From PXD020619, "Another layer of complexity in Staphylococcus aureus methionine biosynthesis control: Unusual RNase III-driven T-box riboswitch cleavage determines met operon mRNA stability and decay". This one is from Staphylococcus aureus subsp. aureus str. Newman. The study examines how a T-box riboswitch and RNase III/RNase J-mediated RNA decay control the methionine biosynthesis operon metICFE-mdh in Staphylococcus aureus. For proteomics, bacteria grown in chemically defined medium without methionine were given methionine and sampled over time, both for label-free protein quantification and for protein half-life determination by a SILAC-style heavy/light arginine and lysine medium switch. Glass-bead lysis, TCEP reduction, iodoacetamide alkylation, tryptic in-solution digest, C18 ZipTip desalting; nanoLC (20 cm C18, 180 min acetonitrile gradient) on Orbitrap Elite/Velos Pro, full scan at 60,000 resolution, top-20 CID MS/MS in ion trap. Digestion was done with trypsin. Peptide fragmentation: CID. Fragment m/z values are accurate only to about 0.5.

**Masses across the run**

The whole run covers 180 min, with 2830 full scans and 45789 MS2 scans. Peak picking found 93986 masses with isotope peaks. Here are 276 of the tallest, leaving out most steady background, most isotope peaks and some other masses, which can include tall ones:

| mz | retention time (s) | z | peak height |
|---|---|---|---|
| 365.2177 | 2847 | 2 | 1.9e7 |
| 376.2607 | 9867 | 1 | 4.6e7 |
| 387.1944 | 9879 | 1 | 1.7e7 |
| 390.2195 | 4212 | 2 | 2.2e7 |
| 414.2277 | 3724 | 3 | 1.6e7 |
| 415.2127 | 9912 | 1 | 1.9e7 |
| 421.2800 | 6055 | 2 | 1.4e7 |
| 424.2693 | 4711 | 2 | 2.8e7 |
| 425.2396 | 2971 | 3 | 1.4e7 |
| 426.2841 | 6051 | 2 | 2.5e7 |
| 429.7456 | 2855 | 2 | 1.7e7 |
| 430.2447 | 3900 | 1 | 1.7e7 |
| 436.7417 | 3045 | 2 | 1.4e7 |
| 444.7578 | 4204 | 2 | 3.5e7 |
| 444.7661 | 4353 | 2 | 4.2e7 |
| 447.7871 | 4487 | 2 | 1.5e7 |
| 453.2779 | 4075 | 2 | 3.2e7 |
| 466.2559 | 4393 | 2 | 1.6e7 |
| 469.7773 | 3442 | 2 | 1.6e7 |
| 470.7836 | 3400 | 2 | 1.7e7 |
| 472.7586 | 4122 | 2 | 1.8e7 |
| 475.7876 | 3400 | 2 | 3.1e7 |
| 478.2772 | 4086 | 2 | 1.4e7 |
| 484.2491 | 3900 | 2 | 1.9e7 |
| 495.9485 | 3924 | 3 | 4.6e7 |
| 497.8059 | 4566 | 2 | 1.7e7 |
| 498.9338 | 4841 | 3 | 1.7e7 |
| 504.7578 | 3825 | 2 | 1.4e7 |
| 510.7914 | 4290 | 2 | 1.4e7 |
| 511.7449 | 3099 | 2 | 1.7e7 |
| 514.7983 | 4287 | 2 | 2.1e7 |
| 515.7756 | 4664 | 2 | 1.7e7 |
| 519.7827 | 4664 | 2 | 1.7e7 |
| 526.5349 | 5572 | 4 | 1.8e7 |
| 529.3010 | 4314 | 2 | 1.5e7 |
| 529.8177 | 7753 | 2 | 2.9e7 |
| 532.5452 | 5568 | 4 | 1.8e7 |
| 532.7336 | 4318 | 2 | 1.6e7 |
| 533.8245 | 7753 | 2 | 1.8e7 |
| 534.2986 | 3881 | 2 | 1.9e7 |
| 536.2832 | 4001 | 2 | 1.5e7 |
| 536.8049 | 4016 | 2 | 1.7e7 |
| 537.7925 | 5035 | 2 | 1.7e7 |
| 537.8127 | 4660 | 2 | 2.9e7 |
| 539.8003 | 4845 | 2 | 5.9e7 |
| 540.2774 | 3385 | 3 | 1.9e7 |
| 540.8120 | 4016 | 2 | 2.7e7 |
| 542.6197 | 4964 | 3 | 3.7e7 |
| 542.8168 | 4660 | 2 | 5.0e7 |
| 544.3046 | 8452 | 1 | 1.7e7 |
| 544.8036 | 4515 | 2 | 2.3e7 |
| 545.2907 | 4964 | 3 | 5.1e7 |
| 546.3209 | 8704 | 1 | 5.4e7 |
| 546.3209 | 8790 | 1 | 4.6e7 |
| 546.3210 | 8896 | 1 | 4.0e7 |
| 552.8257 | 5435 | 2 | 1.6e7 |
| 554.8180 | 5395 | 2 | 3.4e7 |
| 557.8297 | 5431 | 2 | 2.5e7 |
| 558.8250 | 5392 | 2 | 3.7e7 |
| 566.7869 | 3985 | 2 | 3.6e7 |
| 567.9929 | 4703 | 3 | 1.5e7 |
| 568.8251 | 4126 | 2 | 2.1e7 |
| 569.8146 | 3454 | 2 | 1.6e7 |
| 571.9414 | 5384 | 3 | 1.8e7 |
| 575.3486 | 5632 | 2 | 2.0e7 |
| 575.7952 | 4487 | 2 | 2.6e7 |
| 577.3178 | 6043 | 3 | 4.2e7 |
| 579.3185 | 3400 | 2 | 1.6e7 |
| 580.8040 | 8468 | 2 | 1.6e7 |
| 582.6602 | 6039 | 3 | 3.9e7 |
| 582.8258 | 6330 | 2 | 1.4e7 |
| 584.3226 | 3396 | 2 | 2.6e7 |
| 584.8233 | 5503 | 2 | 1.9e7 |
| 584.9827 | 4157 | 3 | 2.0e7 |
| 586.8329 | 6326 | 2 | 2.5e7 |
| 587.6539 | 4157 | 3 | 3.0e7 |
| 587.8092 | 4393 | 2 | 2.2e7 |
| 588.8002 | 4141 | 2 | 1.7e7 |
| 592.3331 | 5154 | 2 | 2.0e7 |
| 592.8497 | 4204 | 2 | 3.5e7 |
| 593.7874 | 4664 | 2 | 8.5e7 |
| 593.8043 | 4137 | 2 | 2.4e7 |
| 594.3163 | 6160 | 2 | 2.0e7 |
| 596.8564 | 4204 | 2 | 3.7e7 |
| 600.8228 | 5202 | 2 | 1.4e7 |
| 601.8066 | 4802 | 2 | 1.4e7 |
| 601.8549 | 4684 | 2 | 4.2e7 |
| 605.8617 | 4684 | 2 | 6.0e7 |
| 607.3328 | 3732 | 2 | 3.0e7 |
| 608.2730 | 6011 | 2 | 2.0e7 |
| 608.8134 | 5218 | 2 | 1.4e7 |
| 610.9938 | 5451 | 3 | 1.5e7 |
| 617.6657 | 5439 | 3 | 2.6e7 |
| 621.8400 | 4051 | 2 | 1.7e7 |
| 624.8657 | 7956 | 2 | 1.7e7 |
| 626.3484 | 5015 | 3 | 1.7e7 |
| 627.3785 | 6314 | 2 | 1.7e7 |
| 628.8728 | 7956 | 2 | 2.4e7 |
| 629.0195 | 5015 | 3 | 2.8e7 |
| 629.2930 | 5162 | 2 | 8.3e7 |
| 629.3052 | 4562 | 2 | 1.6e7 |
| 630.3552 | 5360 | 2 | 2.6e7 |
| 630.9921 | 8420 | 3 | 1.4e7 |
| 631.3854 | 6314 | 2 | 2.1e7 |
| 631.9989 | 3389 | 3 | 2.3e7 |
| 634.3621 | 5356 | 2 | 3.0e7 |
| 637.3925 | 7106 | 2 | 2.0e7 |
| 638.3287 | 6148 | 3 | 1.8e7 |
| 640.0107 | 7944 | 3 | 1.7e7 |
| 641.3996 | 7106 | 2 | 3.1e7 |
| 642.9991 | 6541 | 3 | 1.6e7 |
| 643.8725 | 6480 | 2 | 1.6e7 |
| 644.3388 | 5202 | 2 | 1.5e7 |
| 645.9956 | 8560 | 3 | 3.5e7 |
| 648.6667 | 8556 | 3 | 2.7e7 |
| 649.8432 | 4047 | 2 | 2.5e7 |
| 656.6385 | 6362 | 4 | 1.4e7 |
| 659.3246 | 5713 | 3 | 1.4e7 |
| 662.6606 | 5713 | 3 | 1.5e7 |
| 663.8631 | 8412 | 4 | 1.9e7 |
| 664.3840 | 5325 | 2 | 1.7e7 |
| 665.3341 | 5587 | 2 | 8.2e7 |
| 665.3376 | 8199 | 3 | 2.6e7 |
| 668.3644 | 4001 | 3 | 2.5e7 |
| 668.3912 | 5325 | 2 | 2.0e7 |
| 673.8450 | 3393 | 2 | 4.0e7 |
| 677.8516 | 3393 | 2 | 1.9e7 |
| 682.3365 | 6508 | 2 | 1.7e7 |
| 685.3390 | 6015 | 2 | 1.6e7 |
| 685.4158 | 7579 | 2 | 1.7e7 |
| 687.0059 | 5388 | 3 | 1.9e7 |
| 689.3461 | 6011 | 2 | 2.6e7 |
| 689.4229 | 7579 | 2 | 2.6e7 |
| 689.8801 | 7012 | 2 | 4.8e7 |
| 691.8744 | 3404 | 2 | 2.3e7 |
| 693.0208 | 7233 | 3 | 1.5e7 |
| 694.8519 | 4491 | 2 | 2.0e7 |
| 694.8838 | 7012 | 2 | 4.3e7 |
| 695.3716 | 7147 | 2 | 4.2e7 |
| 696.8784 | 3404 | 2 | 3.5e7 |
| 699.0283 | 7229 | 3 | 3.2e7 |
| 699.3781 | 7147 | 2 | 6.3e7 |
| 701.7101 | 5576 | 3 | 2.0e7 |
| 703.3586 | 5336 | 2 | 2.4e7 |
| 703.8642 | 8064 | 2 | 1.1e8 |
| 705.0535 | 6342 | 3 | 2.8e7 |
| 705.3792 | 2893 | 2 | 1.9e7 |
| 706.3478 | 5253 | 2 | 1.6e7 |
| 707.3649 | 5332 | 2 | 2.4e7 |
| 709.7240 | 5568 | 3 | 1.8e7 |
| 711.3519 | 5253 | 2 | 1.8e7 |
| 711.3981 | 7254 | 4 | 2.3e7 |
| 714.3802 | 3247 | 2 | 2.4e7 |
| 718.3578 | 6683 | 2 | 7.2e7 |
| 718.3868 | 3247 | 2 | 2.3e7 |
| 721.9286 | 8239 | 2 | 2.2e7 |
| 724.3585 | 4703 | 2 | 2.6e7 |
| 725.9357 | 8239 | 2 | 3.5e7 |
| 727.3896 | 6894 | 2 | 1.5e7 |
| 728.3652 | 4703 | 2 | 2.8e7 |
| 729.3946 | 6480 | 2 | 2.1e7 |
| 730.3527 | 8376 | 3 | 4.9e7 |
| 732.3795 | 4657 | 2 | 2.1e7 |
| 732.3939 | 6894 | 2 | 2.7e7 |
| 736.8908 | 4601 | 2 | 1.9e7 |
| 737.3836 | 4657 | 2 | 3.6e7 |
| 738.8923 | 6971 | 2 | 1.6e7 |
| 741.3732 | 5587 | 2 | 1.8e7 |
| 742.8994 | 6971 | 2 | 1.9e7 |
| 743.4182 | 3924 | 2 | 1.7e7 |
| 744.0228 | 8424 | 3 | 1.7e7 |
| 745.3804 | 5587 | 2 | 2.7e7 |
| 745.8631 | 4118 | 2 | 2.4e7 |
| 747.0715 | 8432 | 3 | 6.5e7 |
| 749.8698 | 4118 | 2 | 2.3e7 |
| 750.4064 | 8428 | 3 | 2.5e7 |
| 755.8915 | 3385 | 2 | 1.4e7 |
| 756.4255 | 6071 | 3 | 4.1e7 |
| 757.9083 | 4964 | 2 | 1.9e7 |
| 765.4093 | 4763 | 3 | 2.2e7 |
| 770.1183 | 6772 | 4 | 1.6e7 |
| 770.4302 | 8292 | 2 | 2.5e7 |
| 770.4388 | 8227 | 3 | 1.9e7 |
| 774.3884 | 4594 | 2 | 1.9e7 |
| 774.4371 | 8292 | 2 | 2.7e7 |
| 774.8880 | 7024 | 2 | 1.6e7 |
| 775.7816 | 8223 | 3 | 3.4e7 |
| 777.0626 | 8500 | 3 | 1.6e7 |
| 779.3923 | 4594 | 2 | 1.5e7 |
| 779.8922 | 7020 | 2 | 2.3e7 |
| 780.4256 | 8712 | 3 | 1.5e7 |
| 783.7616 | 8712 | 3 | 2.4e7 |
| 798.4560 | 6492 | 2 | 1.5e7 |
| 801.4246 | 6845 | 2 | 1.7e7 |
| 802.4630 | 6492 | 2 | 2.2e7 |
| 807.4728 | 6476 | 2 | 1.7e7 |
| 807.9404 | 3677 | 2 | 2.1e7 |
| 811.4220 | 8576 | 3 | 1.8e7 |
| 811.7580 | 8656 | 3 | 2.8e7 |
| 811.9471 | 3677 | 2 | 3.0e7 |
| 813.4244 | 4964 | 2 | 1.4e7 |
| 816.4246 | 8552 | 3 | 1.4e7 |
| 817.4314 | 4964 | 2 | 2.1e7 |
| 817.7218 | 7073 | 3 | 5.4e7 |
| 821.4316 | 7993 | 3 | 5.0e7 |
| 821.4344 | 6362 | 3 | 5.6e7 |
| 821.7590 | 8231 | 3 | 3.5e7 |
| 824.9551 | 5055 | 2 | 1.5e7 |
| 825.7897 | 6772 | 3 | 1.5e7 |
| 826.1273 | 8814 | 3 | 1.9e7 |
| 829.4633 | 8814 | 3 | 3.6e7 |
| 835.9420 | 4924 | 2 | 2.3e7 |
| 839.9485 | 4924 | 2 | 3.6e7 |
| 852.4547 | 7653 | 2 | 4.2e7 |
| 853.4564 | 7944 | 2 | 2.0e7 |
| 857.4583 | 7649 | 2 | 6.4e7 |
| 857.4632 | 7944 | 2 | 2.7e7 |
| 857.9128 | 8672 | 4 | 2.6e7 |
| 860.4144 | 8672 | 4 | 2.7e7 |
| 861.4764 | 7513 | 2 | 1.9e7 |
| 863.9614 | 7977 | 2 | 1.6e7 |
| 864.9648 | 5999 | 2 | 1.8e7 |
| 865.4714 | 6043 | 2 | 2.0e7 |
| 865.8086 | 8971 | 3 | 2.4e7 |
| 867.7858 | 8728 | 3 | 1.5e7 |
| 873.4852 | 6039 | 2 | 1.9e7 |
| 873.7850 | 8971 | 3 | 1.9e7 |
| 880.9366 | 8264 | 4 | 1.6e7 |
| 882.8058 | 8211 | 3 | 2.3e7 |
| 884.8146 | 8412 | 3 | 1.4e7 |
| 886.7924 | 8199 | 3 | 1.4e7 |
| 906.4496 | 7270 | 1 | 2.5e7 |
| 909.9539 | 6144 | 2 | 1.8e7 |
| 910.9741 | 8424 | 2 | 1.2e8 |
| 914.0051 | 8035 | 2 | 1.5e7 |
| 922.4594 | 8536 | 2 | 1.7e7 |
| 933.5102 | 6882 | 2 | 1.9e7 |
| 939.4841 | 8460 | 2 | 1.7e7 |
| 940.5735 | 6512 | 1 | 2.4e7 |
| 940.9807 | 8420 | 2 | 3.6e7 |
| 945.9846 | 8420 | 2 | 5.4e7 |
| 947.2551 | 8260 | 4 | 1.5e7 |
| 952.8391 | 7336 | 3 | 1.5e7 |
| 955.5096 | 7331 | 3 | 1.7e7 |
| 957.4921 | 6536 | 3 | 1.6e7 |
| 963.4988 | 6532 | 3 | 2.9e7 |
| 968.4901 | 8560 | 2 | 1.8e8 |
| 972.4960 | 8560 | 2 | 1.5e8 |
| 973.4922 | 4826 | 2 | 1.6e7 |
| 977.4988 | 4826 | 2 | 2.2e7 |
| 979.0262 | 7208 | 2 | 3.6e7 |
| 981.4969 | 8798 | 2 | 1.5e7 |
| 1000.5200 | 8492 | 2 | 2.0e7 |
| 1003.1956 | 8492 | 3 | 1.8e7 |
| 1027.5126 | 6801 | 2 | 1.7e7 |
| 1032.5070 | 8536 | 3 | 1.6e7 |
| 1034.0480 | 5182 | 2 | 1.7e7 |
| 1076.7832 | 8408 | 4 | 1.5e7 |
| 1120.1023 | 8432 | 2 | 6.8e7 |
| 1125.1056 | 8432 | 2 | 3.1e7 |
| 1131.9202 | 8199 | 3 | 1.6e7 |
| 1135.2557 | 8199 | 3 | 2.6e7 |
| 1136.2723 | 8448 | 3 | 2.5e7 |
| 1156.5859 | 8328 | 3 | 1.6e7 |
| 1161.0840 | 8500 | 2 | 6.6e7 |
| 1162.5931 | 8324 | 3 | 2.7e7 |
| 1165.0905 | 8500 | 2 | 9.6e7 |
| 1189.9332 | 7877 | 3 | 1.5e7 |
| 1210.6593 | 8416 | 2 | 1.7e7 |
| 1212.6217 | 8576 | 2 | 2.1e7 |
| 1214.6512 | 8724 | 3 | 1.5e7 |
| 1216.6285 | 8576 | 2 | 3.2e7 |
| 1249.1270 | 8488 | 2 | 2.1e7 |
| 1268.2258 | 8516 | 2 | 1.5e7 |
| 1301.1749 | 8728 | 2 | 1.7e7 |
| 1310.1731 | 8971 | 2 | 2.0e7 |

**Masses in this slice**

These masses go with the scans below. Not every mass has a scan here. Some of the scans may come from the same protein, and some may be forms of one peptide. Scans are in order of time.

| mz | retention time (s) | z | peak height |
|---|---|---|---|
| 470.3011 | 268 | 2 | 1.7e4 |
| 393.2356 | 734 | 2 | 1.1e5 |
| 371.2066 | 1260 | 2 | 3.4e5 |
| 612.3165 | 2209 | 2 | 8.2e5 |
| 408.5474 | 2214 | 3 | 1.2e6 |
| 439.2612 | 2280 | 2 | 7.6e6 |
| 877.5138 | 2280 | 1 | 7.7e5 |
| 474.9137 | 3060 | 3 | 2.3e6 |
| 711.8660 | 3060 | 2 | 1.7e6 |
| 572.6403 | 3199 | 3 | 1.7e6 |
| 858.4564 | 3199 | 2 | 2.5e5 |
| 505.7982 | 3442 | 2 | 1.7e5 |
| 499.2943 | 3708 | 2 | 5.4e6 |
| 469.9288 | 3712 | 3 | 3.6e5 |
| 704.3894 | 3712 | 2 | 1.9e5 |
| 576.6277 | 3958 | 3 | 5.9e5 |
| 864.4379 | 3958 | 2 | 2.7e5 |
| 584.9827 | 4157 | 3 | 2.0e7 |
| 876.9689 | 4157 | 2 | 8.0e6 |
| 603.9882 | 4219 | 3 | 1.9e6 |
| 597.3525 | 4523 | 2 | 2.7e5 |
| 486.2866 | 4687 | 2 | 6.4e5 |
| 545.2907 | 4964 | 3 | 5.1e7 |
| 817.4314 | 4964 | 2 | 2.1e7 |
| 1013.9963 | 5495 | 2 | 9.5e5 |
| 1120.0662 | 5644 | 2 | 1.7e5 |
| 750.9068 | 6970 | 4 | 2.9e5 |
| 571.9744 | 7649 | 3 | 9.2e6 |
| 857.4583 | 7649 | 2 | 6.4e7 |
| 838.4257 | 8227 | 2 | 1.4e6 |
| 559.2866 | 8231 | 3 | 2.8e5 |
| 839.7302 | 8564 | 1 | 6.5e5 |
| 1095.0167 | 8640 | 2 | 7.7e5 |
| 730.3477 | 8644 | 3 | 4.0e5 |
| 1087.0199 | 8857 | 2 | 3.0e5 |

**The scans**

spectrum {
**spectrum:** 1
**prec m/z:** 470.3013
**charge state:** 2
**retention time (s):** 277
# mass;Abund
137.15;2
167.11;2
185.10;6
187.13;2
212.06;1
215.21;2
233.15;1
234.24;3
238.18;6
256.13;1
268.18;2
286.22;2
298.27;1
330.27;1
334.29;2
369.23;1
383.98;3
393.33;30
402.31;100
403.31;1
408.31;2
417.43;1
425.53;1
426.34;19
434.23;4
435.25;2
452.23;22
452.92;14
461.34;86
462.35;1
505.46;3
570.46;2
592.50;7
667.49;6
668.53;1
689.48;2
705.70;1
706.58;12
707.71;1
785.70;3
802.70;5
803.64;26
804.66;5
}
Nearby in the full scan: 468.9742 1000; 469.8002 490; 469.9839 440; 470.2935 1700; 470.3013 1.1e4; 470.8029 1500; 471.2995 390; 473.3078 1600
ID: K[Label:13C(6)15N(2)]PNSALR[Label:13C(6)15N(4)]K[Label:13C(6)15N(2)]
Confidence in the match: firm, 99%
Source protein: Small ribosomal subunit protein uS12 (rpsL, A6QEJ7)
Interpreted peaks: y7++ at 402.31 | precursor-H2O++ at 461.34 | b7++ or y7-H2O++ at 393.33 | y7+ at 803.64 | y6+ at 706.58 | y5+ at 592.50 | y7+ 13C at 804.66 | y3+ at 434.23 | b2+ at 234.24 | y4+ at 505.46 | y6+ 13C at 707.71

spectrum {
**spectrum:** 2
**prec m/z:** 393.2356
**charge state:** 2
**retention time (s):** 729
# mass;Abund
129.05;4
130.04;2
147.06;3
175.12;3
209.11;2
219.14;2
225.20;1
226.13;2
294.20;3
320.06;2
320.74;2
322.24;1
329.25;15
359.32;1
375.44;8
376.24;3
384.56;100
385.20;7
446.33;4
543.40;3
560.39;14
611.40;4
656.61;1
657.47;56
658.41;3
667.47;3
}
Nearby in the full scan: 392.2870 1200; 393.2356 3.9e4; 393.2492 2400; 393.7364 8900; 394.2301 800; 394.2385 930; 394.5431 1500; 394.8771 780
ID: KPNSALR
Confidence in the match: firm, 99%
Source protein: Small ribosomal subunit protein uS12 (rpsL, A6QEJ7)
Interpreted peaks: precursor-H2O++ at 384.56 | y6+ at 657.47 | y6++ at 329.25 | y5+ at 560.39 | y4+ at 446.33 | b6+ at 611.40 | y6+ 13C at 658.41 | y5-NH3+ at 543.40 | y1+ at 175.12 | b2+ at 226.13 | y3+ at 359.32 | b3-H2O+ at 322.24

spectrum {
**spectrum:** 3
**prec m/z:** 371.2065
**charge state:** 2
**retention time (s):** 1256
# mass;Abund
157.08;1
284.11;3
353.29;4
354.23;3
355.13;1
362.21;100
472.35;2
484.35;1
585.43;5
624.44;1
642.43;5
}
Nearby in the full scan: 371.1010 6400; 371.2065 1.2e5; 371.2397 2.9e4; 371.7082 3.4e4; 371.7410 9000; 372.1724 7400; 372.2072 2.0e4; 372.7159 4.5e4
ID: VGTMTPK[Label:13C(6)15N(2)]
Confidence in the match: firm, 99%
Source protein: Small ribosomal subunit protein uS12 (rpsL, A6QEJ7)
Interpreted peaks: precursor-H2O++ at 362.21 | y5+ at 585.43 | y6+ at 642.43 | y3+ at 353.29 | b5-H2O+ at 472.35 | y6-H2O+ at 624.44 | y4+ at 484.35

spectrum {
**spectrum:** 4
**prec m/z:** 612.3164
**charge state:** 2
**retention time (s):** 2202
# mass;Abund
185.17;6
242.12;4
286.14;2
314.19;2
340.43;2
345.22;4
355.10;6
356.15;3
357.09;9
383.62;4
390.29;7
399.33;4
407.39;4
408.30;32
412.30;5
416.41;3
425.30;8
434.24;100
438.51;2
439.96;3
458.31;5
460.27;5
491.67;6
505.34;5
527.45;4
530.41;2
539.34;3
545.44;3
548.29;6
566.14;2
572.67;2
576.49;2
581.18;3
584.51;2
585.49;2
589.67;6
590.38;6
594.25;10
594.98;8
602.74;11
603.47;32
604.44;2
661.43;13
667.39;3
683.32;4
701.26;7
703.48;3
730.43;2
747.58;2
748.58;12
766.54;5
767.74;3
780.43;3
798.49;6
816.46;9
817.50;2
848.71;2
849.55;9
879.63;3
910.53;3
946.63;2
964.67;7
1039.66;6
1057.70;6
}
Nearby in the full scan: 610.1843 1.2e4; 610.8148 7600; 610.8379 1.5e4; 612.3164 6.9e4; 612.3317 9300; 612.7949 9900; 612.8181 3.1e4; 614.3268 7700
ID: GALDTSGVDGR[Label:13C(6)15N(4)]R[Label:13C(6)15N(4)]
Confidence in the match: firm, 99%
Source protein: Small ribosomal subunit protein uS12 (rpsL, A6QEJ7)
Interpreted peaks: y8++ at 434.24 | y3+ at 408.30 | precursor-H2O++ at 603.47 | y6-H2O+ at 661.43 | y7-H2O+ at 748.58 | b9+ at 816.46 | b4+ at 357.09 | y8-H2O+ at 849.55 | y8-H2O++ at 425.30 | b8+ at 701.26 | y3-H2O+ at 390.29 | b11+ at 1039.66 | y1+ at 185.17 | b9-H2O+ at 798.49 | y4-H2O+ at 505.34 | b5+ at 458.31 | y7+ at 766.54 | b8-H2O+ at 683.32 | b3+ at 242.12 | b6+ at 545.44 | b9+ 13C at 817.50

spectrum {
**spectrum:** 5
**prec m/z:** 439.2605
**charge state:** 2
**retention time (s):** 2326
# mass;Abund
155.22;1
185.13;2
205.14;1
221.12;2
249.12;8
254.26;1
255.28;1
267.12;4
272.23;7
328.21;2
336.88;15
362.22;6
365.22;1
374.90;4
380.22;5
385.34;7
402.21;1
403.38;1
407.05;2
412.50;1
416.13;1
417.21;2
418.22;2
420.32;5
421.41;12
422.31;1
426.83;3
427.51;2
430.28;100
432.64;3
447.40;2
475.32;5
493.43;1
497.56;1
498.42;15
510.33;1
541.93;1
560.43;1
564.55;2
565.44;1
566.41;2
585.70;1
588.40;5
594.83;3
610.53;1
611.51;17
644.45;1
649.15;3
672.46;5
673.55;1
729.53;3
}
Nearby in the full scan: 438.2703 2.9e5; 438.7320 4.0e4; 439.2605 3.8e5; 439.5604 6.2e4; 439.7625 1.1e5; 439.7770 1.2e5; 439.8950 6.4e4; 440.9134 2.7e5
ID: EHILLSR[Label:13C(6)15N(4)]
Confidence in the match: firm, 99%
Source protein: Elongation factor Tu (tuf, A6QEK0)
Interpreted peaks: precursor-H2O++ at 430.28 | y5+ at 611.51 | y4+ at 498.42 | b2-H2O+ at 249.12 | y2+ at 272.23 | y3+ at 385.34 | b3-H2O+ at 362.22 | b4-H2O+ at 475.32 | b5-H2O+ at 588.40 | b3+ at 380.22 | b2+ at 267.12 | y6++ at 374.90

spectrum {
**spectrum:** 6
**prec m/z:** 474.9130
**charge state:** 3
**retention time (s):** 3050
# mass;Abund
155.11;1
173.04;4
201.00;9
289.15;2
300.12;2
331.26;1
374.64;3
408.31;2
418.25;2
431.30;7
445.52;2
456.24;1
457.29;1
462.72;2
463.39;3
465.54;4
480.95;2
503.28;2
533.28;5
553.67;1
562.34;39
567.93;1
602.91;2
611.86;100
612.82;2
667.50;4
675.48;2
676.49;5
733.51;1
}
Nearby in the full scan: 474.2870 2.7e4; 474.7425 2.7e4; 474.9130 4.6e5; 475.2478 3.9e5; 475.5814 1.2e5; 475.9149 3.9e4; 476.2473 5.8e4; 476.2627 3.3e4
ID: AEVYVLSKDEGGR
Confidence in the match: firm, 99%
Source protein: Elongation factor Tu (tuf, A6QEK0)
Interpreted peaks: y11++ at 611.86 | b5+ or y10++ at 562.34 | b2+ at 201.00 | y8++ at 431.30 | y12++ at 676.49 | y5+ at 533.28 | a2+ at 173.04 | y12-H2O++ at 667.50 | y7++ at 374.64 | b4+ at 463.39 | y11+++ at 408.31 | y11-H2O++ at 602.91 | b3+ at 300.12 | y4+ at 418.25

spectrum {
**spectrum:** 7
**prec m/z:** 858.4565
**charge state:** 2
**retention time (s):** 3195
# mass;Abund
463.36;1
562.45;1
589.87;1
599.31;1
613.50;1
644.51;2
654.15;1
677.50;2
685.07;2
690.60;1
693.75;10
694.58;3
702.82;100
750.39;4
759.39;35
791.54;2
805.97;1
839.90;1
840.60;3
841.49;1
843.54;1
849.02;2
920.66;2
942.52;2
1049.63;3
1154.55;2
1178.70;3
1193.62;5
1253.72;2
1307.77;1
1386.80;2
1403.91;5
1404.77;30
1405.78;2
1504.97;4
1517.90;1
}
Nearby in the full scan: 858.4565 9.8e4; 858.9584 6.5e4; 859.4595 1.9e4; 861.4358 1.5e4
ID: VVIPEEEETQVK[Label:13C(6)15N(2)]DGK[Label:13C(6)15N(2)]
Confidence in the match: firm, 99%
Source protein: Transcription termination/antitermination protein NusG (nusG, P0C1S3)
Interpreted peaks: y12++ at 702.82 | y13++ at 759.39 | y12+ at 1404.77 | y12-H2O++ at 693.75 | y13-H2O++ at 750.39 | b13+ at 1504.97 | y10+ at 1178.70 | y9+ at 1049.63 | y7+ at 791.54 | y8+ at 920.66 | b11+ at 1253.72 | y12+ 13C at 1405.78 | y12-H2O+ at 1386.80 | y5+ at 562.45 | y4+ at 463.36

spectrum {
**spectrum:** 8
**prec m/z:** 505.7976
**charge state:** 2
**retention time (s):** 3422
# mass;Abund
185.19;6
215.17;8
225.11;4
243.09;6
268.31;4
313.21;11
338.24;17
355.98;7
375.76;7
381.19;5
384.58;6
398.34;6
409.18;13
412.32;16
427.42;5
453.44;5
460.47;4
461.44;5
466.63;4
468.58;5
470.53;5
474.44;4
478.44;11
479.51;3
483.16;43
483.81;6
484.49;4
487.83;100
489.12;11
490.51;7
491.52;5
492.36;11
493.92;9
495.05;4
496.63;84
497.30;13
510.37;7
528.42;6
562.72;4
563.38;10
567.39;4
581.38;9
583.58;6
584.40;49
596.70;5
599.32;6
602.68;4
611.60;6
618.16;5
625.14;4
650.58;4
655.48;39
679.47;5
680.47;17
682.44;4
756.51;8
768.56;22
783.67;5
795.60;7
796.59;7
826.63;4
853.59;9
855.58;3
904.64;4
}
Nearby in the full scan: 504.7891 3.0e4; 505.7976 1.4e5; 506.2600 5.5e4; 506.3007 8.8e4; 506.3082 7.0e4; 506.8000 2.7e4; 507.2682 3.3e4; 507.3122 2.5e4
ID: ELLATAVQR[Label:13C(6)15N(4)]
Confidence in the match: firm, 99%
Source protein: Ribonuclease Y (rny, A6QGI5)
Interpreted peaks: precursor-H2O++ at 496.63 | y5+ at 584.40 | y4+ at 483.16 | y6+ at 655.48 | y7+ at 768.56 | b7-H2O+ at 680.47 | b3-H2O+ at 338.24 | y3+ at 412.32 | y2+ at 313.21 | b6-H2O+ at 581.38 | a2+ at 215.17 | b5-H2O+ at 510.37 | y1+ at 185.19 | b2+ at 243.09 | b6+ at 599.32 | b5+ at 528.42 | b4+ at 427.42 | b8+ at 826.63 | b2-H2O+ at 225.11 | y5-NH3+ at 567.39

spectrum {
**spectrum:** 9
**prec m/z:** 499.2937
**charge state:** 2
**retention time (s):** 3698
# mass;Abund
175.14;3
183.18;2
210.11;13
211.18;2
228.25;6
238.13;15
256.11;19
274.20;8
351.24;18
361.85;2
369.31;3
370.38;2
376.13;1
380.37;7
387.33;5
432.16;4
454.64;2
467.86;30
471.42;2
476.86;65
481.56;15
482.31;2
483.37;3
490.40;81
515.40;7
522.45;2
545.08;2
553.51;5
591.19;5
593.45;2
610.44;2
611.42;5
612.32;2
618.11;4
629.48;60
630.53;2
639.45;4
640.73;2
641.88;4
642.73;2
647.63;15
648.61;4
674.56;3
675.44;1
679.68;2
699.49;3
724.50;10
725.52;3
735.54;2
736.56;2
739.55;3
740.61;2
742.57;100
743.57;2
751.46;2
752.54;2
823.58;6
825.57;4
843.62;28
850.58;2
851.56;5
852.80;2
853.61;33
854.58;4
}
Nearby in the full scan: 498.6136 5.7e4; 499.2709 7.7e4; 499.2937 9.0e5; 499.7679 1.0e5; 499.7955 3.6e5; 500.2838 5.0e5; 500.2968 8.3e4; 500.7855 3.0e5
ID: [Carbamidomethyl]-PTINQLVR
Confidence in the match: fair, 80%
Also possible: another sequence or form, speculative, 20%
Source protein: Small ribosomal subunit protein uS12 (rpsL, A6QEJ7), if the peptide is right
Interpreted peaks: y6+ at 742.57 | precursor-H2O++ at 490.40 | y5+ at 629.48 | y7+ at 843.62 | b2+ at 256.11 | b3-H2O+ at 351.24 | b2-H2O+ at 238.13 | b6+ at 724.50 | y2+ at 274.20 | y4+ at 515.40 | a2+ at 228.25 | b7+ at 823.58 | b5+ at 611.42 | y3+ at 387.33 | y7-H2O+ at 825.57 | y1+ at 175.14 | b4+ at 483.37 | y6+ 13C at 743.57 | y5+ 13C at 630.53 | b5+ 13C at 612.32

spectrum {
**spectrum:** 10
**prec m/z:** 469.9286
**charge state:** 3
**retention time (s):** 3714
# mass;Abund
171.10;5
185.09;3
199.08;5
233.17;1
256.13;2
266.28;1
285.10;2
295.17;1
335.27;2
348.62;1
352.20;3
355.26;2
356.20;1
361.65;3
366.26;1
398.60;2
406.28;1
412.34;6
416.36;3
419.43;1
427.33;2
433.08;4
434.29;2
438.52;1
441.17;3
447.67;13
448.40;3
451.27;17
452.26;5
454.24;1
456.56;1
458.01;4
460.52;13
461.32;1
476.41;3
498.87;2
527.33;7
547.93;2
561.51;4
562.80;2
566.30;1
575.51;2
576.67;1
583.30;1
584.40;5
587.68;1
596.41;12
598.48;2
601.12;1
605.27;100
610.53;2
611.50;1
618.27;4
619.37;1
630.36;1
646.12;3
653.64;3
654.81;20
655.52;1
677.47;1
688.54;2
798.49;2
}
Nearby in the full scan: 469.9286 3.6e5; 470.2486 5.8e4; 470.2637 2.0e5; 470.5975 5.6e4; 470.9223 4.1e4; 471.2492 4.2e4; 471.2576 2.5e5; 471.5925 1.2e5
ID: VVDK[Label:13C(6)15N(2)]INFGDGVAR[Label:13C(6)15N(4)]
Confidence in the match: firm, 99%
Source protein: Iron uptake regulatory protein (NWMN_1406, A0A0H3KGM3)
Interpreted peaks: y11++ at 605.27 | y12++ at 654.81 | y11-H2O++ at 596.41 | y4+ at 412.34 | y6+ at 584.40 | a2+ at 171.10 | b2+ at 199.08 | y1+ at 185.09 | y2+ at 256.13

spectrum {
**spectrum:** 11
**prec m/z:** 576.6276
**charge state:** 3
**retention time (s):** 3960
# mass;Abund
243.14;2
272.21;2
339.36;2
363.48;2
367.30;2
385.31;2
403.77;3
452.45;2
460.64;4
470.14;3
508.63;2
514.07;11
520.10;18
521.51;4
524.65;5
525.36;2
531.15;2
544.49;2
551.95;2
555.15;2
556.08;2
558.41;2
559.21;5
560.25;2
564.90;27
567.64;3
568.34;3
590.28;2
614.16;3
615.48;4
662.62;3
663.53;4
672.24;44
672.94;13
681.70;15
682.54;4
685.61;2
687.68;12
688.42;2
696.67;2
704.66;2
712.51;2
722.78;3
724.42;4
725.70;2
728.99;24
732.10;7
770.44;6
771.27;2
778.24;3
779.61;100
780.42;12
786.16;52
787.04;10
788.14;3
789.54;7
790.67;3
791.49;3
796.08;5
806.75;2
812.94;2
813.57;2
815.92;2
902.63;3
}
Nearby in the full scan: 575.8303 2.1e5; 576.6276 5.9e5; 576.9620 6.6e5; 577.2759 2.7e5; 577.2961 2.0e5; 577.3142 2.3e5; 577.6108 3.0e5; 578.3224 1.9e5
ID: GITINTSHIEYQTDK[Label:13C(6)15N(2)]
Confidence in the match: firm, 99%
Source protein: Elongation factor Tu (tuf, A6QEK0)
Interpreted peaks: y13++ at 779.61 | y11++ at 672.24 | y9++ at 564.90 | y12++ at 728.99 | y13+++ at 520.10 | y13-H2O+++ at 514.07 | y8++ at 521.51 | y6+ at 791.49 | b3+ at 272.21

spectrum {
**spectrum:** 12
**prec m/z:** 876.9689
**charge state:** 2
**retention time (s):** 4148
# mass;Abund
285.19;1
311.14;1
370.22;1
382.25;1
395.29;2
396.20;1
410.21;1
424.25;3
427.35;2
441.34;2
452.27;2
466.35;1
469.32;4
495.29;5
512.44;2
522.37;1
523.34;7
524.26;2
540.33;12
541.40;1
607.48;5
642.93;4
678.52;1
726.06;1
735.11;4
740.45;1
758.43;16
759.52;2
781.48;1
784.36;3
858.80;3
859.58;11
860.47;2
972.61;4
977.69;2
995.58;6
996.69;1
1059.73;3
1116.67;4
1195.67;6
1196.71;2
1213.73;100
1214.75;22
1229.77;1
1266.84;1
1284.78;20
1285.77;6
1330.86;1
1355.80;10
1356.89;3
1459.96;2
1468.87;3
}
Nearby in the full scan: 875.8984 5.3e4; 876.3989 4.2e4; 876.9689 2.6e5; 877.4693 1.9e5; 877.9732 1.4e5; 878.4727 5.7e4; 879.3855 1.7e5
ID: GQVLAAPGSITPHTEFK
Confidence in the match: firm, 99%
Source protein: Elongation factor Tu (tuf, A6QEK0)
Interpreted peaks: y11+ at 1213.73 | y11+ 13C at 1214.75 | y12+ at 1284.78 | y6+ at 758.43 | b6+ at 540.33 | y7+ at 859.58 | y13+ at 1355.80 | b6-NH3+ at 523.34 | y11-H2O+ at 1195.67 | b11+ at 995.58 | y12+ 13C at 1285.77 | y11++ at 607.48 | y14++ at 735.11 | y12++ at 642.93 | y10+ at 1116.67 | y8+ at 972.61 | b5+ at 469.32 | y9+ at 1059.73 | y13+ 13C at 1356.89 | y14+ at 1468.87 | a6+ at 512.44 | y7+ 13C at 860.47 | b11-H2O+ at 977.69 | y6+ 13C at 759.52 | b13+ at 1229.77 | b6+ 13C at 541.40 | b6-H2O+ at 522.37 | b11+ 13C at 996.69 | b9+ at 781.48

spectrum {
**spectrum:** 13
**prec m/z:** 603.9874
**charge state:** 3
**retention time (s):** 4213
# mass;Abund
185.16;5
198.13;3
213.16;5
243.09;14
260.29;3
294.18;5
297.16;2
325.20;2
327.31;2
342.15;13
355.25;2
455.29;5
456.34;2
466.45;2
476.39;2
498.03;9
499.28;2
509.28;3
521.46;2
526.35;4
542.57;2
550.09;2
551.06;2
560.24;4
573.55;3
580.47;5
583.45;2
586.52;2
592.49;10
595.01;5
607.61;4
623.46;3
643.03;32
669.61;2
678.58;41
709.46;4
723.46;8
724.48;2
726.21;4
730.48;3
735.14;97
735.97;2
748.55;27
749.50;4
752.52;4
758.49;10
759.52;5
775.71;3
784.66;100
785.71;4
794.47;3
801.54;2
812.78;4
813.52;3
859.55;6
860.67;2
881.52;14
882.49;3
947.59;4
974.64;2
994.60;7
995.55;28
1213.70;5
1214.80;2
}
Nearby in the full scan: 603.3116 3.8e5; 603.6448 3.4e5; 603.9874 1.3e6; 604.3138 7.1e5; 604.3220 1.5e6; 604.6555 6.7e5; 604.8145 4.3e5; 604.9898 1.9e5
Compared with scan 12, the neutral mass is about 57.02 Da heavier. Shared peaks include scan 12's y6+, y7+, y11+, y11++, y12++ and y14++. Moved by the same mass: that scan's b5+ to 526.35.
ID: [Carbamidomethyl]-GQVLAAPGSITPHTEFK
Confidence in the match: tentative, 60%
Also possible: another sequence or form, tentative, 40%
Source protein: Elongation factor Tu (tuf, A6QEK0), if the peptide is right
Interpreted peaks: y15++ at 784.66 | y14++ at 735.14 | y13++ at 678.58 | y12++ at 643.03 | b2+ at 243.09 | b3+ at 342.15 | y6+ at 758.49 | y7+ at 859.55 | b4+ at 455.29 | y11+ at 1213.70 | y2+ at 294.18 | y6+ 13C at 759.52 | b5+ at 526.35 | y11++ at 607.61 | b5-NH3+ at 509.28 | y11+ 13C at 1214.80 | y7+ 13C at 860.67 | b4+ 13C at 456.34

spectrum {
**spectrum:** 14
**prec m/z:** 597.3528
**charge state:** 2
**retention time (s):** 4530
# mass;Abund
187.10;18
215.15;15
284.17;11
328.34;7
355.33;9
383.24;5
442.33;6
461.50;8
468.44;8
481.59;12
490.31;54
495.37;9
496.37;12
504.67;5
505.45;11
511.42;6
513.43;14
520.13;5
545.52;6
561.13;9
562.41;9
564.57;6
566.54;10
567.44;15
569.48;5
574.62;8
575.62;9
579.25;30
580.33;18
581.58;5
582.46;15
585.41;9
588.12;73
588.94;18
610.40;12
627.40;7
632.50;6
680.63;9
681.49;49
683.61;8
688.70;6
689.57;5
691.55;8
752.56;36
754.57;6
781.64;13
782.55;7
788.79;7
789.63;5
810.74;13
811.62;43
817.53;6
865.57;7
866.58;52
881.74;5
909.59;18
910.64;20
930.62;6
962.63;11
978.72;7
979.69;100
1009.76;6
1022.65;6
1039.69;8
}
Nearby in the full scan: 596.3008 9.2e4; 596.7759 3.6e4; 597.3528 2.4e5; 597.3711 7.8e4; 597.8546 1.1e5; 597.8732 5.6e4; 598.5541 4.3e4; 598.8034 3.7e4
ID: TILNAANEVIK[Label:13C(6)15N(2)]
Confidence in the match: firm, 99%
Source protein: ATP-dependent DNA helicase PcrA (pcrA, P64318)
Interpreted peaks: y9+ at 979.69 | precursor-H2O++ at 588.12 | y9++ at 490.31 | y8+ at 866.58 | y6+ at 681.49 | y7+ at 752.56 | a2+ at 187.10 | b9-NH3+ at 909.59 | b6-NH3+ at 567.44 | b2+ at 215.15 | b5+ at 513.43 | y5+ at 610.40 | y4+ at 496.37 | y9-NH3+ at 962.63 | b5-H2O+ at 495.37 | b10+ at 1039.69 | b3+ at 328.34 | b4+ at 442.33 | b10-NH3+ at 1022.65

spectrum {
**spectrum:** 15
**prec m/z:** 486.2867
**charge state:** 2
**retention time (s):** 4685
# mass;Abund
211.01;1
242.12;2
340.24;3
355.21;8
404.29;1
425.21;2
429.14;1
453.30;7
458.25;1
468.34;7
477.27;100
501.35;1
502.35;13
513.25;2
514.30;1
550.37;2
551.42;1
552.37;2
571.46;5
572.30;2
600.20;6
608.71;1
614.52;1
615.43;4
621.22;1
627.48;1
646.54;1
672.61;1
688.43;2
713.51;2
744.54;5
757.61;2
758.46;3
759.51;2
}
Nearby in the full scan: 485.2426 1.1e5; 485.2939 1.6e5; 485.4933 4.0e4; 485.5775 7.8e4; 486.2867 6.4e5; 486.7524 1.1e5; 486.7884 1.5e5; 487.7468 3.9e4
ID: QVELFLSK[Label:13C(6)15N(2)]
Confidence in the match: firm, 99%
Source protein: Para-aminobenzoate synthase component II (pabA, A0A0H3K6Q7)
Interpreted peaks: precursor-H2O++ at 477.27 | y4+ at 502.35 | y3+ at 355.21 | b4-NH3+ at 453.30 | b5-NH3+ at 600.20 | y6+ at 744.54 | y5+ at 615.43 | b3-NH3+ at 340.24 | y2+ at 242.12

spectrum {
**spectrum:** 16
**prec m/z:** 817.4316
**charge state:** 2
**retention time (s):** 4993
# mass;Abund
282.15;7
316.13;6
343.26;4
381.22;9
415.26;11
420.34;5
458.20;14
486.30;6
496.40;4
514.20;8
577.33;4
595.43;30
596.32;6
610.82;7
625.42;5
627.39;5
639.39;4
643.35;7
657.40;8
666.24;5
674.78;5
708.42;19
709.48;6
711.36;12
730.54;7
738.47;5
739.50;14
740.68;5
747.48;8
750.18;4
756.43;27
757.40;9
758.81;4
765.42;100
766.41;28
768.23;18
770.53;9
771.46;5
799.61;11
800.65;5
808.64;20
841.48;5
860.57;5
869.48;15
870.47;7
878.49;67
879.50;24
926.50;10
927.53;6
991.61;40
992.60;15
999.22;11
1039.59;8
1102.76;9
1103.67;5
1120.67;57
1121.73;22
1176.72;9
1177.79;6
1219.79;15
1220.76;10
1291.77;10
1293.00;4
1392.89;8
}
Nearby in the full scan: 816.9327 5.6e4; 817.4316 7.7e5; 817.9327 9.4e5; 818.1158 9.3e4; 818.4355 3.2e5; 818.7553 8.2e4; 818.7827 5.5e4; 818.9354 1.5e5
ID: VGEEVEIIGLHDTSK[Label:13C(6)15N(2)]
Confidence in the match: firm, 99%
Source protein: Elongation factor Tu (tuf, A6QEK0)
Interpreted peaks: y7+ at 765.42 | y8+ at 878.49 | y10+ at 1120.67 | y9+ at 991.61 | y5+ at 595.43 | y7+ 13C at 766.41 | b7+ at 756.43 | y8+ 13C at 879.50 | y10+ 13C at 1121.73 | precursor-H2O++ at 808.64 | y6+ at 708.42 | y14++ at 768.23 | b8+ at 869.48 | y9+ 13C at 992.60 | y11+ at 1219.79 | y4+ at 458.20 | y13++ at 739.50 | b4+ at 415.26 | y11+ 13C at 1220.76 | b12+ at 1291.77 | b9+ at 926.50 | b7+ 13C at 757.40 | b11+ at 1176.72 | b5+ at 514.20 | b13+ at 1392.89 | y7-H2O+ at 747.48 | b10+ at 1039.59 | b8+ 13C at 870.47 | b6+ at 643.35 | y6+ 13C at 709.48 | b9+ 13C at 927.53 | y5+ 13C at 596.32 | b11+ 13C at 1177.79 | a5+ at 486.30 | y8-H2O+ at 860.57 | b7-H2O+ at 738.47 | b6-H2O+ at 625.42 | a8+ at 841.48 | y3+ at 343.26 | y5-H2O+ at 577.33

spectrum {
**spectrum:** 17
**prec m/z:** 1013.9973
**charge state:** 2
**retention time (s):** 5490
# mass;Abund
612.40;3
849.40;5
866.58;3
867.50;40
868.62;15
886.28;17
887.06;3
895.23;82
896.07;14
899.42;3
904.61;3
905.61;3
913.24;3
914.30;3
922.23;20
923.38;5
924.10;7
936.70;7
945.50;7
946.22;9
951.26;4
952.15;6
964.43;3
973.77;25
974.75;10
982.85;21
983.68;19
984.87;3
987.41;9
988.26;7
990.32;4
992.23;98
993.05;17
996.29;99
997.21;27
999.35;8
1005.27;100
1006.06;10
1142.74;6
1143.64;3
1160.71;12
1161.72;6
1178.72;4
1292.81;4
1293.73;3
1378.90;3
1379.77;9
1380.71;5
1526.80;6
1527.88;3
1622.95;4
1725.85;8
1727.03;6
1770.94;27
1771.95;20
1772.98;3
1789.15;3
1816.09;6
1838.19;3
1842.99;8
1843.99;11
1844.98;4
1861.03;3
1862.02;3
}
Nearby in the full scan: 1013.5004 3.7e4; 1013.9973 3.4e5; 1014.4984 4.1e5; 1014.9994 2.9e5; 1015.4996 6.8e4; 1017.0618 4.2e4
ID: HTPFFSNYR[Label:13C(6)15N(4)]PQFYFR[Label:13C(6)15N(4)]
Confidence in the match: fair, 70%
Also possible: another sequence or form, speculative, 30%
Source protein: Elongation factor Tu (tuf, A6QEK0), if the peptide is right
Interpreted peaks: precursor-H2O++ at 1005.27 | y13++ at 895.23 | y6+ at 867.50 | y13-H2O+ at 1770.94 | y13-H2O+ 13C at 1771.95 | b14++ at 922.23 | y13-H2O++ at 886.28 | y6+ 13C at 868.62 | b9+ at 1160.71 | b14+ 13C at 1843.99 | y10-H2O+ at 1379.77 | b14+ at 1842.99 | y14++ at 945.50 | b9+ 13C at 1161.72 | y11-H2O+ at 1526.80 | b9-H2O+ at 1142.74 | y6-H2O+ at 849.40 | y9-H2O+ at 1292.81 | y8-H2O+ at 1178.72 | b5-H2O+ at 612.40 | y13+ at 1789.15

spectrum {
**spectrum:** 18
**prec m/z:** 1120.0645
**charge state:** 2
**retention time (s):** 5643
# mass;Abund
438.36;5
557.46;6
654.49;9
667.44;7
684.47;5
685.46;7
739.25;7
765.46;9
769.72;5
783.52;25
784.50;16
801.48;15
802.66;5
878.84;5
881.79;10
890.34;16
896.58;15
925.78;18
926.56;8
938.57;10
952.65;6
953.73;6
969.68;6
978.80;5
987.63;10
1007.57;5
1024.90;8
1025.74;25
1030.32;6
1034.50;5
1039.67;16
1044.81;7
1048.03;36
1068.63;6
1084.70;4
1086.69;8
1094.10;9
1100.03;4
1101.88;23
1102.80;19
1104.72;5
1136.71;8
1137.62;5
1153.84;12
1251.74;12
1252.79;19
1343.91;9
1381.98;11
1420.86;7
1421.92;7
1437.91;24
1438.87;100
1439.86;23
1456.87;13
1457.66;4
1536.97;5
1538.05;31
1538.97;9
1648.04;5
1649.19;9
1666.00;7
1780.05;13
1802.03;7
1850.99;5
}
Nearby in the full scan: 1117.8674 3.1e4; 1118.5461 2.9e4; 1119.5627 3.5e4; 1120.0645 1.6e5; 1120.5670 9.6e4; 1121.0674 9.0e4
ID: SGPFANQVGEVQEIETDK[Label:13C(6)15N(2)]FK[Label:13C(6)15N(2)]
Confidence in the match: firm, 99%
Source protein: Transcription termination/antitermination protein NusG (nusG, P0C1S3)
Interpreted peaks: y12+ at 1438.87 | y18++ at 1048.03 | y13+ at 1538.05 | y8+ at 1025.74 | y6+ or b8-H2O+ at 783.52 | y10+ at 1252.79 | y7+ at 896.58 | b8+ at 801.48 | b14+ at 1456.87 | y15+ at 1780.05 | y9+ at 1153.84 | y11+ at 1381.98 | b10+ at 987.63 | y15-H2O++ at 881.79 | y6-H2O+ at 765.46 | y5+ at 654.49 | y13+ 13C at 1538.97 | y9-NH3+ at 1136.71 | b11+ at 1086.69 | b7-NH3+ at 685.46 | y12-H2O+ at 1420.86 | b17+ at 1802.03 | y14+ at 1666.00 | b11-H2O+ at 1068.63 | b6-NH3+ at 557.46 | y3+ at 438.36 | y16+ at 1850.99 | y14-H2O+ at 1648.04 | b7-H2O+ at 684.47 | y13++ at 769.72 | b8+ 13C at 802.66 | y9-NH3+ 13C at 1137.62

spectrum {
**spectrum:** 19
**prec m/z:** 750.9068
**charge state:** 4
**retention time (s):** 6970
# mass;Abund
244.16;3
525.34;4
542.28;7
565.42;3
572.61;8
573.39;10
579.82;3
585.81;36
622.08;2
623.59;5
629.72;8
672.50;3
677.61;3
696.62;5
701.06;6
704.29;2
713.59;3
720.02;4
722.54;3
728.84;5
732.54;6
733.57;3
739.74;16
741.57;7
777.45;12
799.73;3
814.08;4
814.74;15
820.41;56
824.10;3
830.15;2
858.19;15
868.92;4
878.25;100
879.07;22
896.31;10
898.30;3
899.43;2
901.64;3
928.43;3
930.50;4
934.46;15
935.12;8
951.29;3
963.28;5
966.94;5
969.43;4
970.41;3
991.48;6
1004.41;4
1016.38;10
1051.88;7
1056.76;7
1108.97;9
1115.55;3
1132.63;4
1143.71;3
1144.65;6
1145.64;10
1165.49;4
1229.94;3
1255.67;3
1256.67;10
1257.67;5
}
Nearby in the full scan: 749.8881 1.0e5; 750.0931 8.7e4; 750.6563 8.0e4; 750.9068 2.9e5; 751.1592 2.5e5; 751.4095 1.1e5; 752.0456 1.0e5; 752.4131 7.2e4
ID: LSNNIEINAYIPGIGHNLQEHSVVLVR selected as M+1
Confidence in the match: tentative, 45%
Also possible: LSNNIEINAYIPGIGHN[Deamidated]LQEHSVVLVR, speculative, 25%; LSNNIEINAYIPGIGHNLQ[Deamidated]EHSVVLVR, speculative, 10%; another sequence or form, speculative, 20%
Source protein: Small ribosomal subunit protein uS12 (rpsL, A6QEJ7)
Interpreted peaks (best match): y16++ at 878.25 | y22+++ at 820.41 | y16+++ at 585.81 | y20+++ at 739.74 | y23+++ at 858.19 | y17++ at 934.46 | y21+++ at 777.45 | y24+++ at 896.31 | y18++ at 1016.38 | y20++ at 1108.97 | b5+ at 542.28 | b9+ at 969.43 | b10+ at 1132.63 | y6+ at 672.50 | b10-NH3+ at 1115.55 | b9+ 13C at 970.41 | y22++ at 1229.94

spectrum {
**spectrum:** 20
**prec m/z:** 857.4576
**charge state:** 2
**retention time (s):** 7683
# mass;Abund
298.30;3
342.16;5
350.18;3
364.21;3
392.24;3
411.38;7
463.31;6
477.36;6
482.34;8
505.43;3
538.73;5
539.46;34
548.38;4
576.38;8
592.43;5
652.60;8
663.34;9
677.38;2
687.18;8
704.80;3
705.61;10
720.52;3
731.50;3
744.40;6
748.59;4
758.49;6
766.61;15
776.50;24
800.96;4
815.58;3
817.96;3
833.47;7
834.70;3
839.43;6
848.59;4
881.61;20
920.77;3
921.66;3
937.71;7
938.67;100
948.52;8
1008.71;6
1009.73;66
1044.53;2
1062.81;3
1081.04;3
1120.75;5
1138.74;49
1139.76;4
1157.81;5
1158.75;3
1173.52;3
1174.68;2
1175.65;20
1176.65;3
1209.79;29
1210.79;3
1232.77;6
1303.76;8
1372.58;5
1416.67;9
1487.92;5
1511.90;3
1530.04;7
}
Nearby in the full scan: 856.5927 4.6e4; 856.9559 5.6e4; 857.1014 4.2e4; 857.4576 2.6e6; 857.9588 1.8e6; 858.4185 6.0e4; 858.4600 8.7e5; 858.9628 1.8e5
ID: LLDYAEAGDNIGALLR[Label:13C(6)15N(4)]
Confidence in the match: firm, 99%
Source protein: Elongation factor Tu (tuf, A6QEK0)
Interpreted peaks: y9+ at 938.67 | y10+ at 1009.73 | y11+ at 1138.74 | y5+ at 539.46 | y12+ at 1209.79 | b7+ at 776.50 | b11+ at 1175.65 | y8+ at 881.61 | y7+ at 766.61 | b6+ at 705.61 | b14+ at 1416.67 | b5+ at 576.38 | y4+ at 482.34 | b9+ at 948.52 | y6+ at 652.60 | b13+ at 1303.76 | b15+ at 1530.04 | b8+ at 833.47 | y3+ at 411.38 | b7-H2O+ at 758.49 | b12+ at 1232.77 | a4+ at 477.36 | y14+ at 1487.92 | y11-H2O+ at 1120.75 | b11-H2O+ at 1157.81 | precursor-H2O++ at 848.59 | y11+ 13C at 1139.76 | a5+ at 548.38 | y2+ at 298.30 | b11+ 13C at 1176.65 | b8-H2O+ at 815.58 | y12+ 13C at 1210.79 | b15-H2O+ at 1511.90 | b4+ at 505.43 | b10-H2O+ at 1044.53 | a6+ at 677.38

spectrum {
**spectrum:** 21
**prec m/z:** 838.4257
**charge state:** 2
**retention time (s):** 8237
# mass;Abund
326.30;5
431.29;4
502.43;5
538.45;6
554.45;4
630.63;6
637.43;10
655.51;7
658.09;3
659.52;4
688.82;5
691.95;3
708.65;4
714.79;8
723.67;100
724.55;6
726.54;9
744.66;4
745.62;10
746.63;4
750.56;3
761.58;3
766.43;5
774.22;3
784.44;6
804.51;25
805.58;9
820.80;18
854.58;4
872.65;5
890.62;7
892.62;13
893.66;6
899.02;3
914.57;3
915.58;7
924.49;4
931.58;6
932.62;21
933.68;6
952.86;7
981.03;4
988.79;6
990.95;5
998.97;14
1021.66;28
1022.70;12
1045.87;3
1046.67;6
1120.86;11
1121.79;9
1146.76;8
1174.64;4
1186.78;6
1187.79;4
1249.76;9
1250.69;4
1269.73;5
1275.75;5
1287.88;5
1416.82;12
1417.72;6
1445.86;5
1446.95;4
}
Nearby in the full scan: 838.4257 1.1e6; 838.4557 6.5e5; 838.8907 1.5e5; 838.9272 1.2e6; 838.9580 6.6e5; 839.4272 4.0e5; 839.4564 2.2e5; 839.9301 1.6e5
ID: ETPVEVEFDQIEKL
Confidence in the match: firm, 99%
Source protein: Transcription termination/antitermination protein NusG (nusG, P0C1S3)
Interpreted peaks: y12++ at 723.67 | y8+ at 1021.66 | y7+ at 892.62 | y8+ 13C at 1022.70 | b12+ at 1416.82 | y9+ at 1120.86 | y6+ at 745.62 | b6-H2O+ at 637.43 | y9+ 13C at 1121.79 | y10+ at 1249.76 | y12-H2O++ at 714.79 | b6+ at 655.51 | b5-H2O+ at 538.45 | b7+ at 784.44 | y5+ at 630.63 | b8+ at 931.58 | b12+ 13C at 1417.72 | y7+ 13C at 893.66 | b9+ at 1046.67 | b7-H2O+ at 766.43 | y12+ at 1445.86 | b11+ at 1287.88 | b11-H2O+ at 1269.73 | y4+ at 502.43 | b10+ at 1174.64 | y10+ 13C at 1250.69 | y6+ 13C at 746.63 | y12+ 13C at 1446.95 | y13++ at 774.22

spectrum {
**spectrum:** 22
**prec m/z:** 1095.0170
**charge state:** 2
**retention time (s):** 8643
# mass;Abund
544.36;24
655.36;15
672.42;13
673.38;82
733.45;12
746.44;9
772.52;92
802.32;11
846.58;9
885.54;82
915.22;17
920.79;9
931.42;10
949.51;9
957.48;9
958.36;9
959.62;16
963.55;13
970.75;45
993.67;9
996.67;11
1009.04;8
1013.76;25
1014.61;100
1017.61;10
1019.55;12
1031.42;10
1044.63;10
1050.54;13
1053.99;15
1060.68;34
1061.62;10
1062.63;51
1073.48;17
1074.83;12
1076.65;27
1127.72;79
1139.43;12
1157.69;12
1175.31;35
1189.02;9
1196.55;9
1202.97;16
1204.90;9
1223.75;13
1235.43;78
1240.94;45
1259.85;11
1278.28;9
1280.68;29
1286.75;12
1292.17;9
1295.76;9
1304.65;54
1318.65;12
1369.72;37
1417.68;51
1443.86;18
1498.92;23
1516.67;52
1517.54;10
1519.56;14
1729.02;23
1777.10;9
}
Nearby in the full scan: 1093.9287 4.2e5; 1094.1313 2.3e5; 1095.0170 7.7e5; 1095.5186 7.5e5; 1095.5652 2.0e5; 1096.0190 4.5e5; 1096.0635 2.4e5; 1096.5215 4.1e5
ID: VDM[Oxidation]VDDEELLELVEMEVR[Label:13C(6)15N(4)]
Confidence in the match: firm, 99%
Source protein: Elongation factor Tu (tuf, A6QEK0)
Interpreted peaks: y8+ at 1014.61 | y6+ at 772.52 | y5+ at 673.38 | y7+ at 885.54 | y9+ at 1127.72 | b11+ at 1304.65 | b13+ at 1516.67 | b9+ at 1062.63 | b12+ at 1417.68 | y10+ at 1240.94 | y11+ at 1369.72 | y4+ at 544.36 | y12+ at 1498.92 | y14+ at 1729.02 | y5-H2O+ at 655.36 | y10-NH3+ at 1223.75 | b10-H2O+ at 1157.69 | b7-H2O+ at 802.32 | y8-H2O+ at 996.67 | b13+ 13C at 1517.54 | b8-H2O+ at 931.42 | b8+ at 949.51

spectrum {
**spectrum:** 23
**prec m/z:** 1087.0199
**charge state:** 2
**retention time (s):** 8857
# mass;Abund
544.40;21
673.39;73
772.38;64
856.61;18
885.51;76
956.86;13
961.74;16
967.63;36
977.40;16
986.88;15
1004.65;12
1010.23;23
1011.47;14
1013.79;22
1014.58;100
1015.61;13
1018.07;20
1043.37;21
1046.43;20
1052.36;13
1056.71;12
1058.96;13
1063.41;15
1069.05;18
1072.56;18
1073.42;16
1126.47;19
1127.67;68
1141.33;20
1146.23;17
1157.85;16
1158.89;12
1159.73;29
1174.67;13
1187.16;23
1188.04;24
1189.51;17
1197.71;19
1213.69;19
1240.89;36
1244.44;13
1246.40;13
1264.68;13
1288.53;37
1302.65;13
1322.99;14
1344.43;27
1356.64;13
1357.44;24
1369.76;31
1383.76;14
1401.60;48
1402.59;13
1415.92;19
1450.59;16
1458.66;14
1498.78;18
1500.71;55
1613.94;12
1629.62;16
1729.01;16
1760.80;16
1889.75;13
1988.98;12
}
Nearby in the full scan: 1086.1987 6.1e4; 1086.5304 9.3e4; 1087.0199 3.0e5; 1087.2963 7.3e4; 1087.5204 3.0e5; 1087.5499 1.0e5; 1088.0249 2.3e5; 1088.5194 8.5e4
Against scan 22, the neutral mass is about 15.99 Da lighter. Shared peaks include scan 22's y5+, y6+, y7+, y8+, y9+, y10+, y11+ and y12+. Shifted by that mass: that scan's b9+ to 1046.43, b11+ to 1288.53, b12+ to 1401.60, b13+ to 1500.71.
ID: VDMVDDEELLELVEMEVR[Label:13C(6)15N(4)]
Confidence in the match: firm, 99%
Source protein: Elongation factor Tu (tuf, A6QEK0)
Interpreted peaks: y8+ at 1014.58 | y7+ at 885.51 | y5+ at 673.39 | y9+ at 1127.67 | y6+ at 772.38 | b13+ at 1500.71 | b12+ at 1401.60 | b11+ at 1288.53 | y10+ at 1240.89 | y11+ at 1369.76 | y4+ at 544.40 | b9+ at 1046.43 | y12+ at 1498.78 | b15+ at 1760.80 | b12-H2O+ at 1383.76 | y8+ 13C at 1015.61 | b16+ at 1889.75 | b12+ 13C at 1402.59 | b17+ at 1988.98 | y13+ at 1613.94

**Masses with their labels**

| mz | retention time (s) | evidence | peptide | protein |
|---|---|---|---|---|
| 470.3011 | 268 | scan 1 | K[Label:13C(6)15N(2)]PNSALR[Label:13C(6)15N(4)]K[Label:13C(6)15N(2)] | rpsL |
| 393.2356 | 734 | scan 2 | KPNSALR | rpsL |
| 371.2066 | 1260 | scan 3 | VGTMTPK[Label:13C(6)15N(2)] | rpsL |
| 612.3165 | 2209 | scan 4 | GALDTSGVDGR[Label:13C(6)15N(4)]R[Label:13C(6)15N(4)] | rpsL |
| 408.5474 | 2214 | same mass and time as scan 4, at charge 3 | GALDTSGVDGR[Label:13C(6)15N(4)]R[Label:13C(6)15N(4)] | rpsL |
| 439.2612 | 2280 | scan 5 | EHILLSR[Label:13C(6)15N(4)] | tuf |
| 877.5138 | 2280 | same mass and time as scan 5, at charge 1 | EHILLSR[Label:13C(6)15N(4)] | tuf |
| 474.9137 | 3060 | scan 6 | AEVYVLSKDEGGR | tuf |
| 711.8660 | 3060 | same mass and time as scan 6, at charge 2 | AEVYVLSKDEGGR | tuf |
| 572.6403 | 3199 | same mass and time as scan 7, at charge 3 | VVIPEEEETQVK[Label:13C(6)15N(2)]DGK[Label:13C(6)15N(2)] | nusG |
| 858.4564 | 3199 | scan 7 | VVIPEEEETQVK[Label:13C(6)15N(2)]DGK[Label:13C(6)15N(2)] | nusG |
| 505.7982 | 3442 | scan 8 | ELLATAVQR[Label:13C(6)15N(4)] | rny |
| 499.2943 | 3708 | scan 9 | [Carbamidomethyl]-PTINQLVR (uncertain) | rpsL, if the peptide is right |
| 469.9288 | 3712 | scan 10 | VVDK[Label:13C(6)15N(2)]INFGDGVAR[Label:13C(6)15N(4)] | Iron uptake regulatory protein (A0A0H3KGM3) |
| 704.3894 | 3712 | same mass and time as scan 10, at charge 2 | VVDK[Label:13C(6)15N(2)]INFGDGVAR[Label:13C(6)15N(4)] | Iron uptake regulatory protein (A0A0H3KGM3) |
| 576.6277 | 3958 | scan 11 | GITINTSHIEYQTDK[Label:13C(6)15N(2)] | tuf |
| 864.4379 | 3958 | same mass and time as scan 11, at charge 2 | GITINTSHIEYQTDK[Label:13C(6)15N(2)] | tuf |
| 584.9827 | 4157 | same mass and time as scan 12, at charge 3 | GQVLAAPGSITPHTEFK | tuf |
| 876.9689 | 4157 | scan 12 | GQVLAAPGSITPHTEFK | tuf |
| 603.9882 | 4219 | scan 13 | [Carbamidomethyl]-GQVLAAPGSITPHTEFK (uncertain) | tuf, if the peptide is right |
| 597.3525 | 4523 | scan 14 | TILNAANEVIK[Label:13C(6)15N(2)] | pcrA |
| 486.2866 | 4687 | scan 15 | QVELFLSK[Label:13C(6)15N(2)] | pabA |
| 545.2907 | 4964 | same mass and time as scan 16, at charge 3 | VGEEVEIIGLHDTSK[Label:13C(6)15N(2)] | tuf |
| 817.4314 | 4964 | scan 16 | VGEEVEIIGLHDTSK[Label:13C(6)15N(2)] | tuf |
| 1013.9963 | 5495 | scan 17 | HTPFFSNYR[Label:13C(6)15N(4)]PQFYFR[Label:13C(6)15N(4)] (uncertain) | tuf, if the peptide is right |
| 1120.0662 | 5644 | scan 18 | SGPFANQVGEVQEIETDK[Label:13C(6)15N(2)]FK[Label:13C(6)15N(2)] | nusG |
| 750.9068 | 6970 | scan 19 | LSNNIEINAYIPGIGHNLQEHSVVLVR selected as M+1 (modification uncertain) | rpsL |
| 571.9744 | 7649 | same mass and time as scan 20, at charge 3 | LLDYAEAGDNIGALLR[Label:13C(6)15N(4)] | tuf |
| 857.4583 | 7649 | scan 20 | LLDYAEAGDNIGALLR[Label:13C(6)15N(4)] | tuf |
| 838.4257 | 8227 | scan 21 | ETPVEVEFDQIEKL | nusG |
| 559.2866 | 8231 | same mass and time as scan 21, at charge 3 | ETPVEVEFDQIEKL | nusG |
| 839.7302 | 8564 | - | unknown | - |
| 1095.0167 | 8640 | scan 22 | VDM[Oxidation]VDDEELLELVEMEVR[Label:13C(6)15N(4)] | tuf |
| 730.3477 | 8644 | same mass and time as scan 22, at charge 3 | VDM[Oxidation]VDDEELLELVEMEVR[Label:13C(6)15N(4)] | tuf |
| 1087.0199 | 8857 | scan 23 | VDMVDDEELLELVEMEVR[Label:13C(6)15N(4)] | tuf |

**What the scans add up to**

- Scans 1, 2, 3, 4 and 19: 5 peptides of Small ribosomal subunit protein uS12 (rpsL, A6QEJ7). These scans cover residues 50-64, 70-96 and 113-124 of its 137 residues. Scan 9 may belong here too.
- Scans 5, 6, 11, 12, 16, 20, 22 and 23: 7 peptides of Elongation factor Tu (tuf, A6QEK0). These scans cover residues 60-74, 118-124, 138-155, 239-253, 265-280 and 290-319 of its 394 residues. Scans 13 and 17 may belong here too.
- Scans 7, 18 and 21: 3 peptides of Transcription termination/antitermination protein NusG (nusG, P0C1S3). These scans cover residues 43-57, 139-158 and 169-182 of its 182 residues.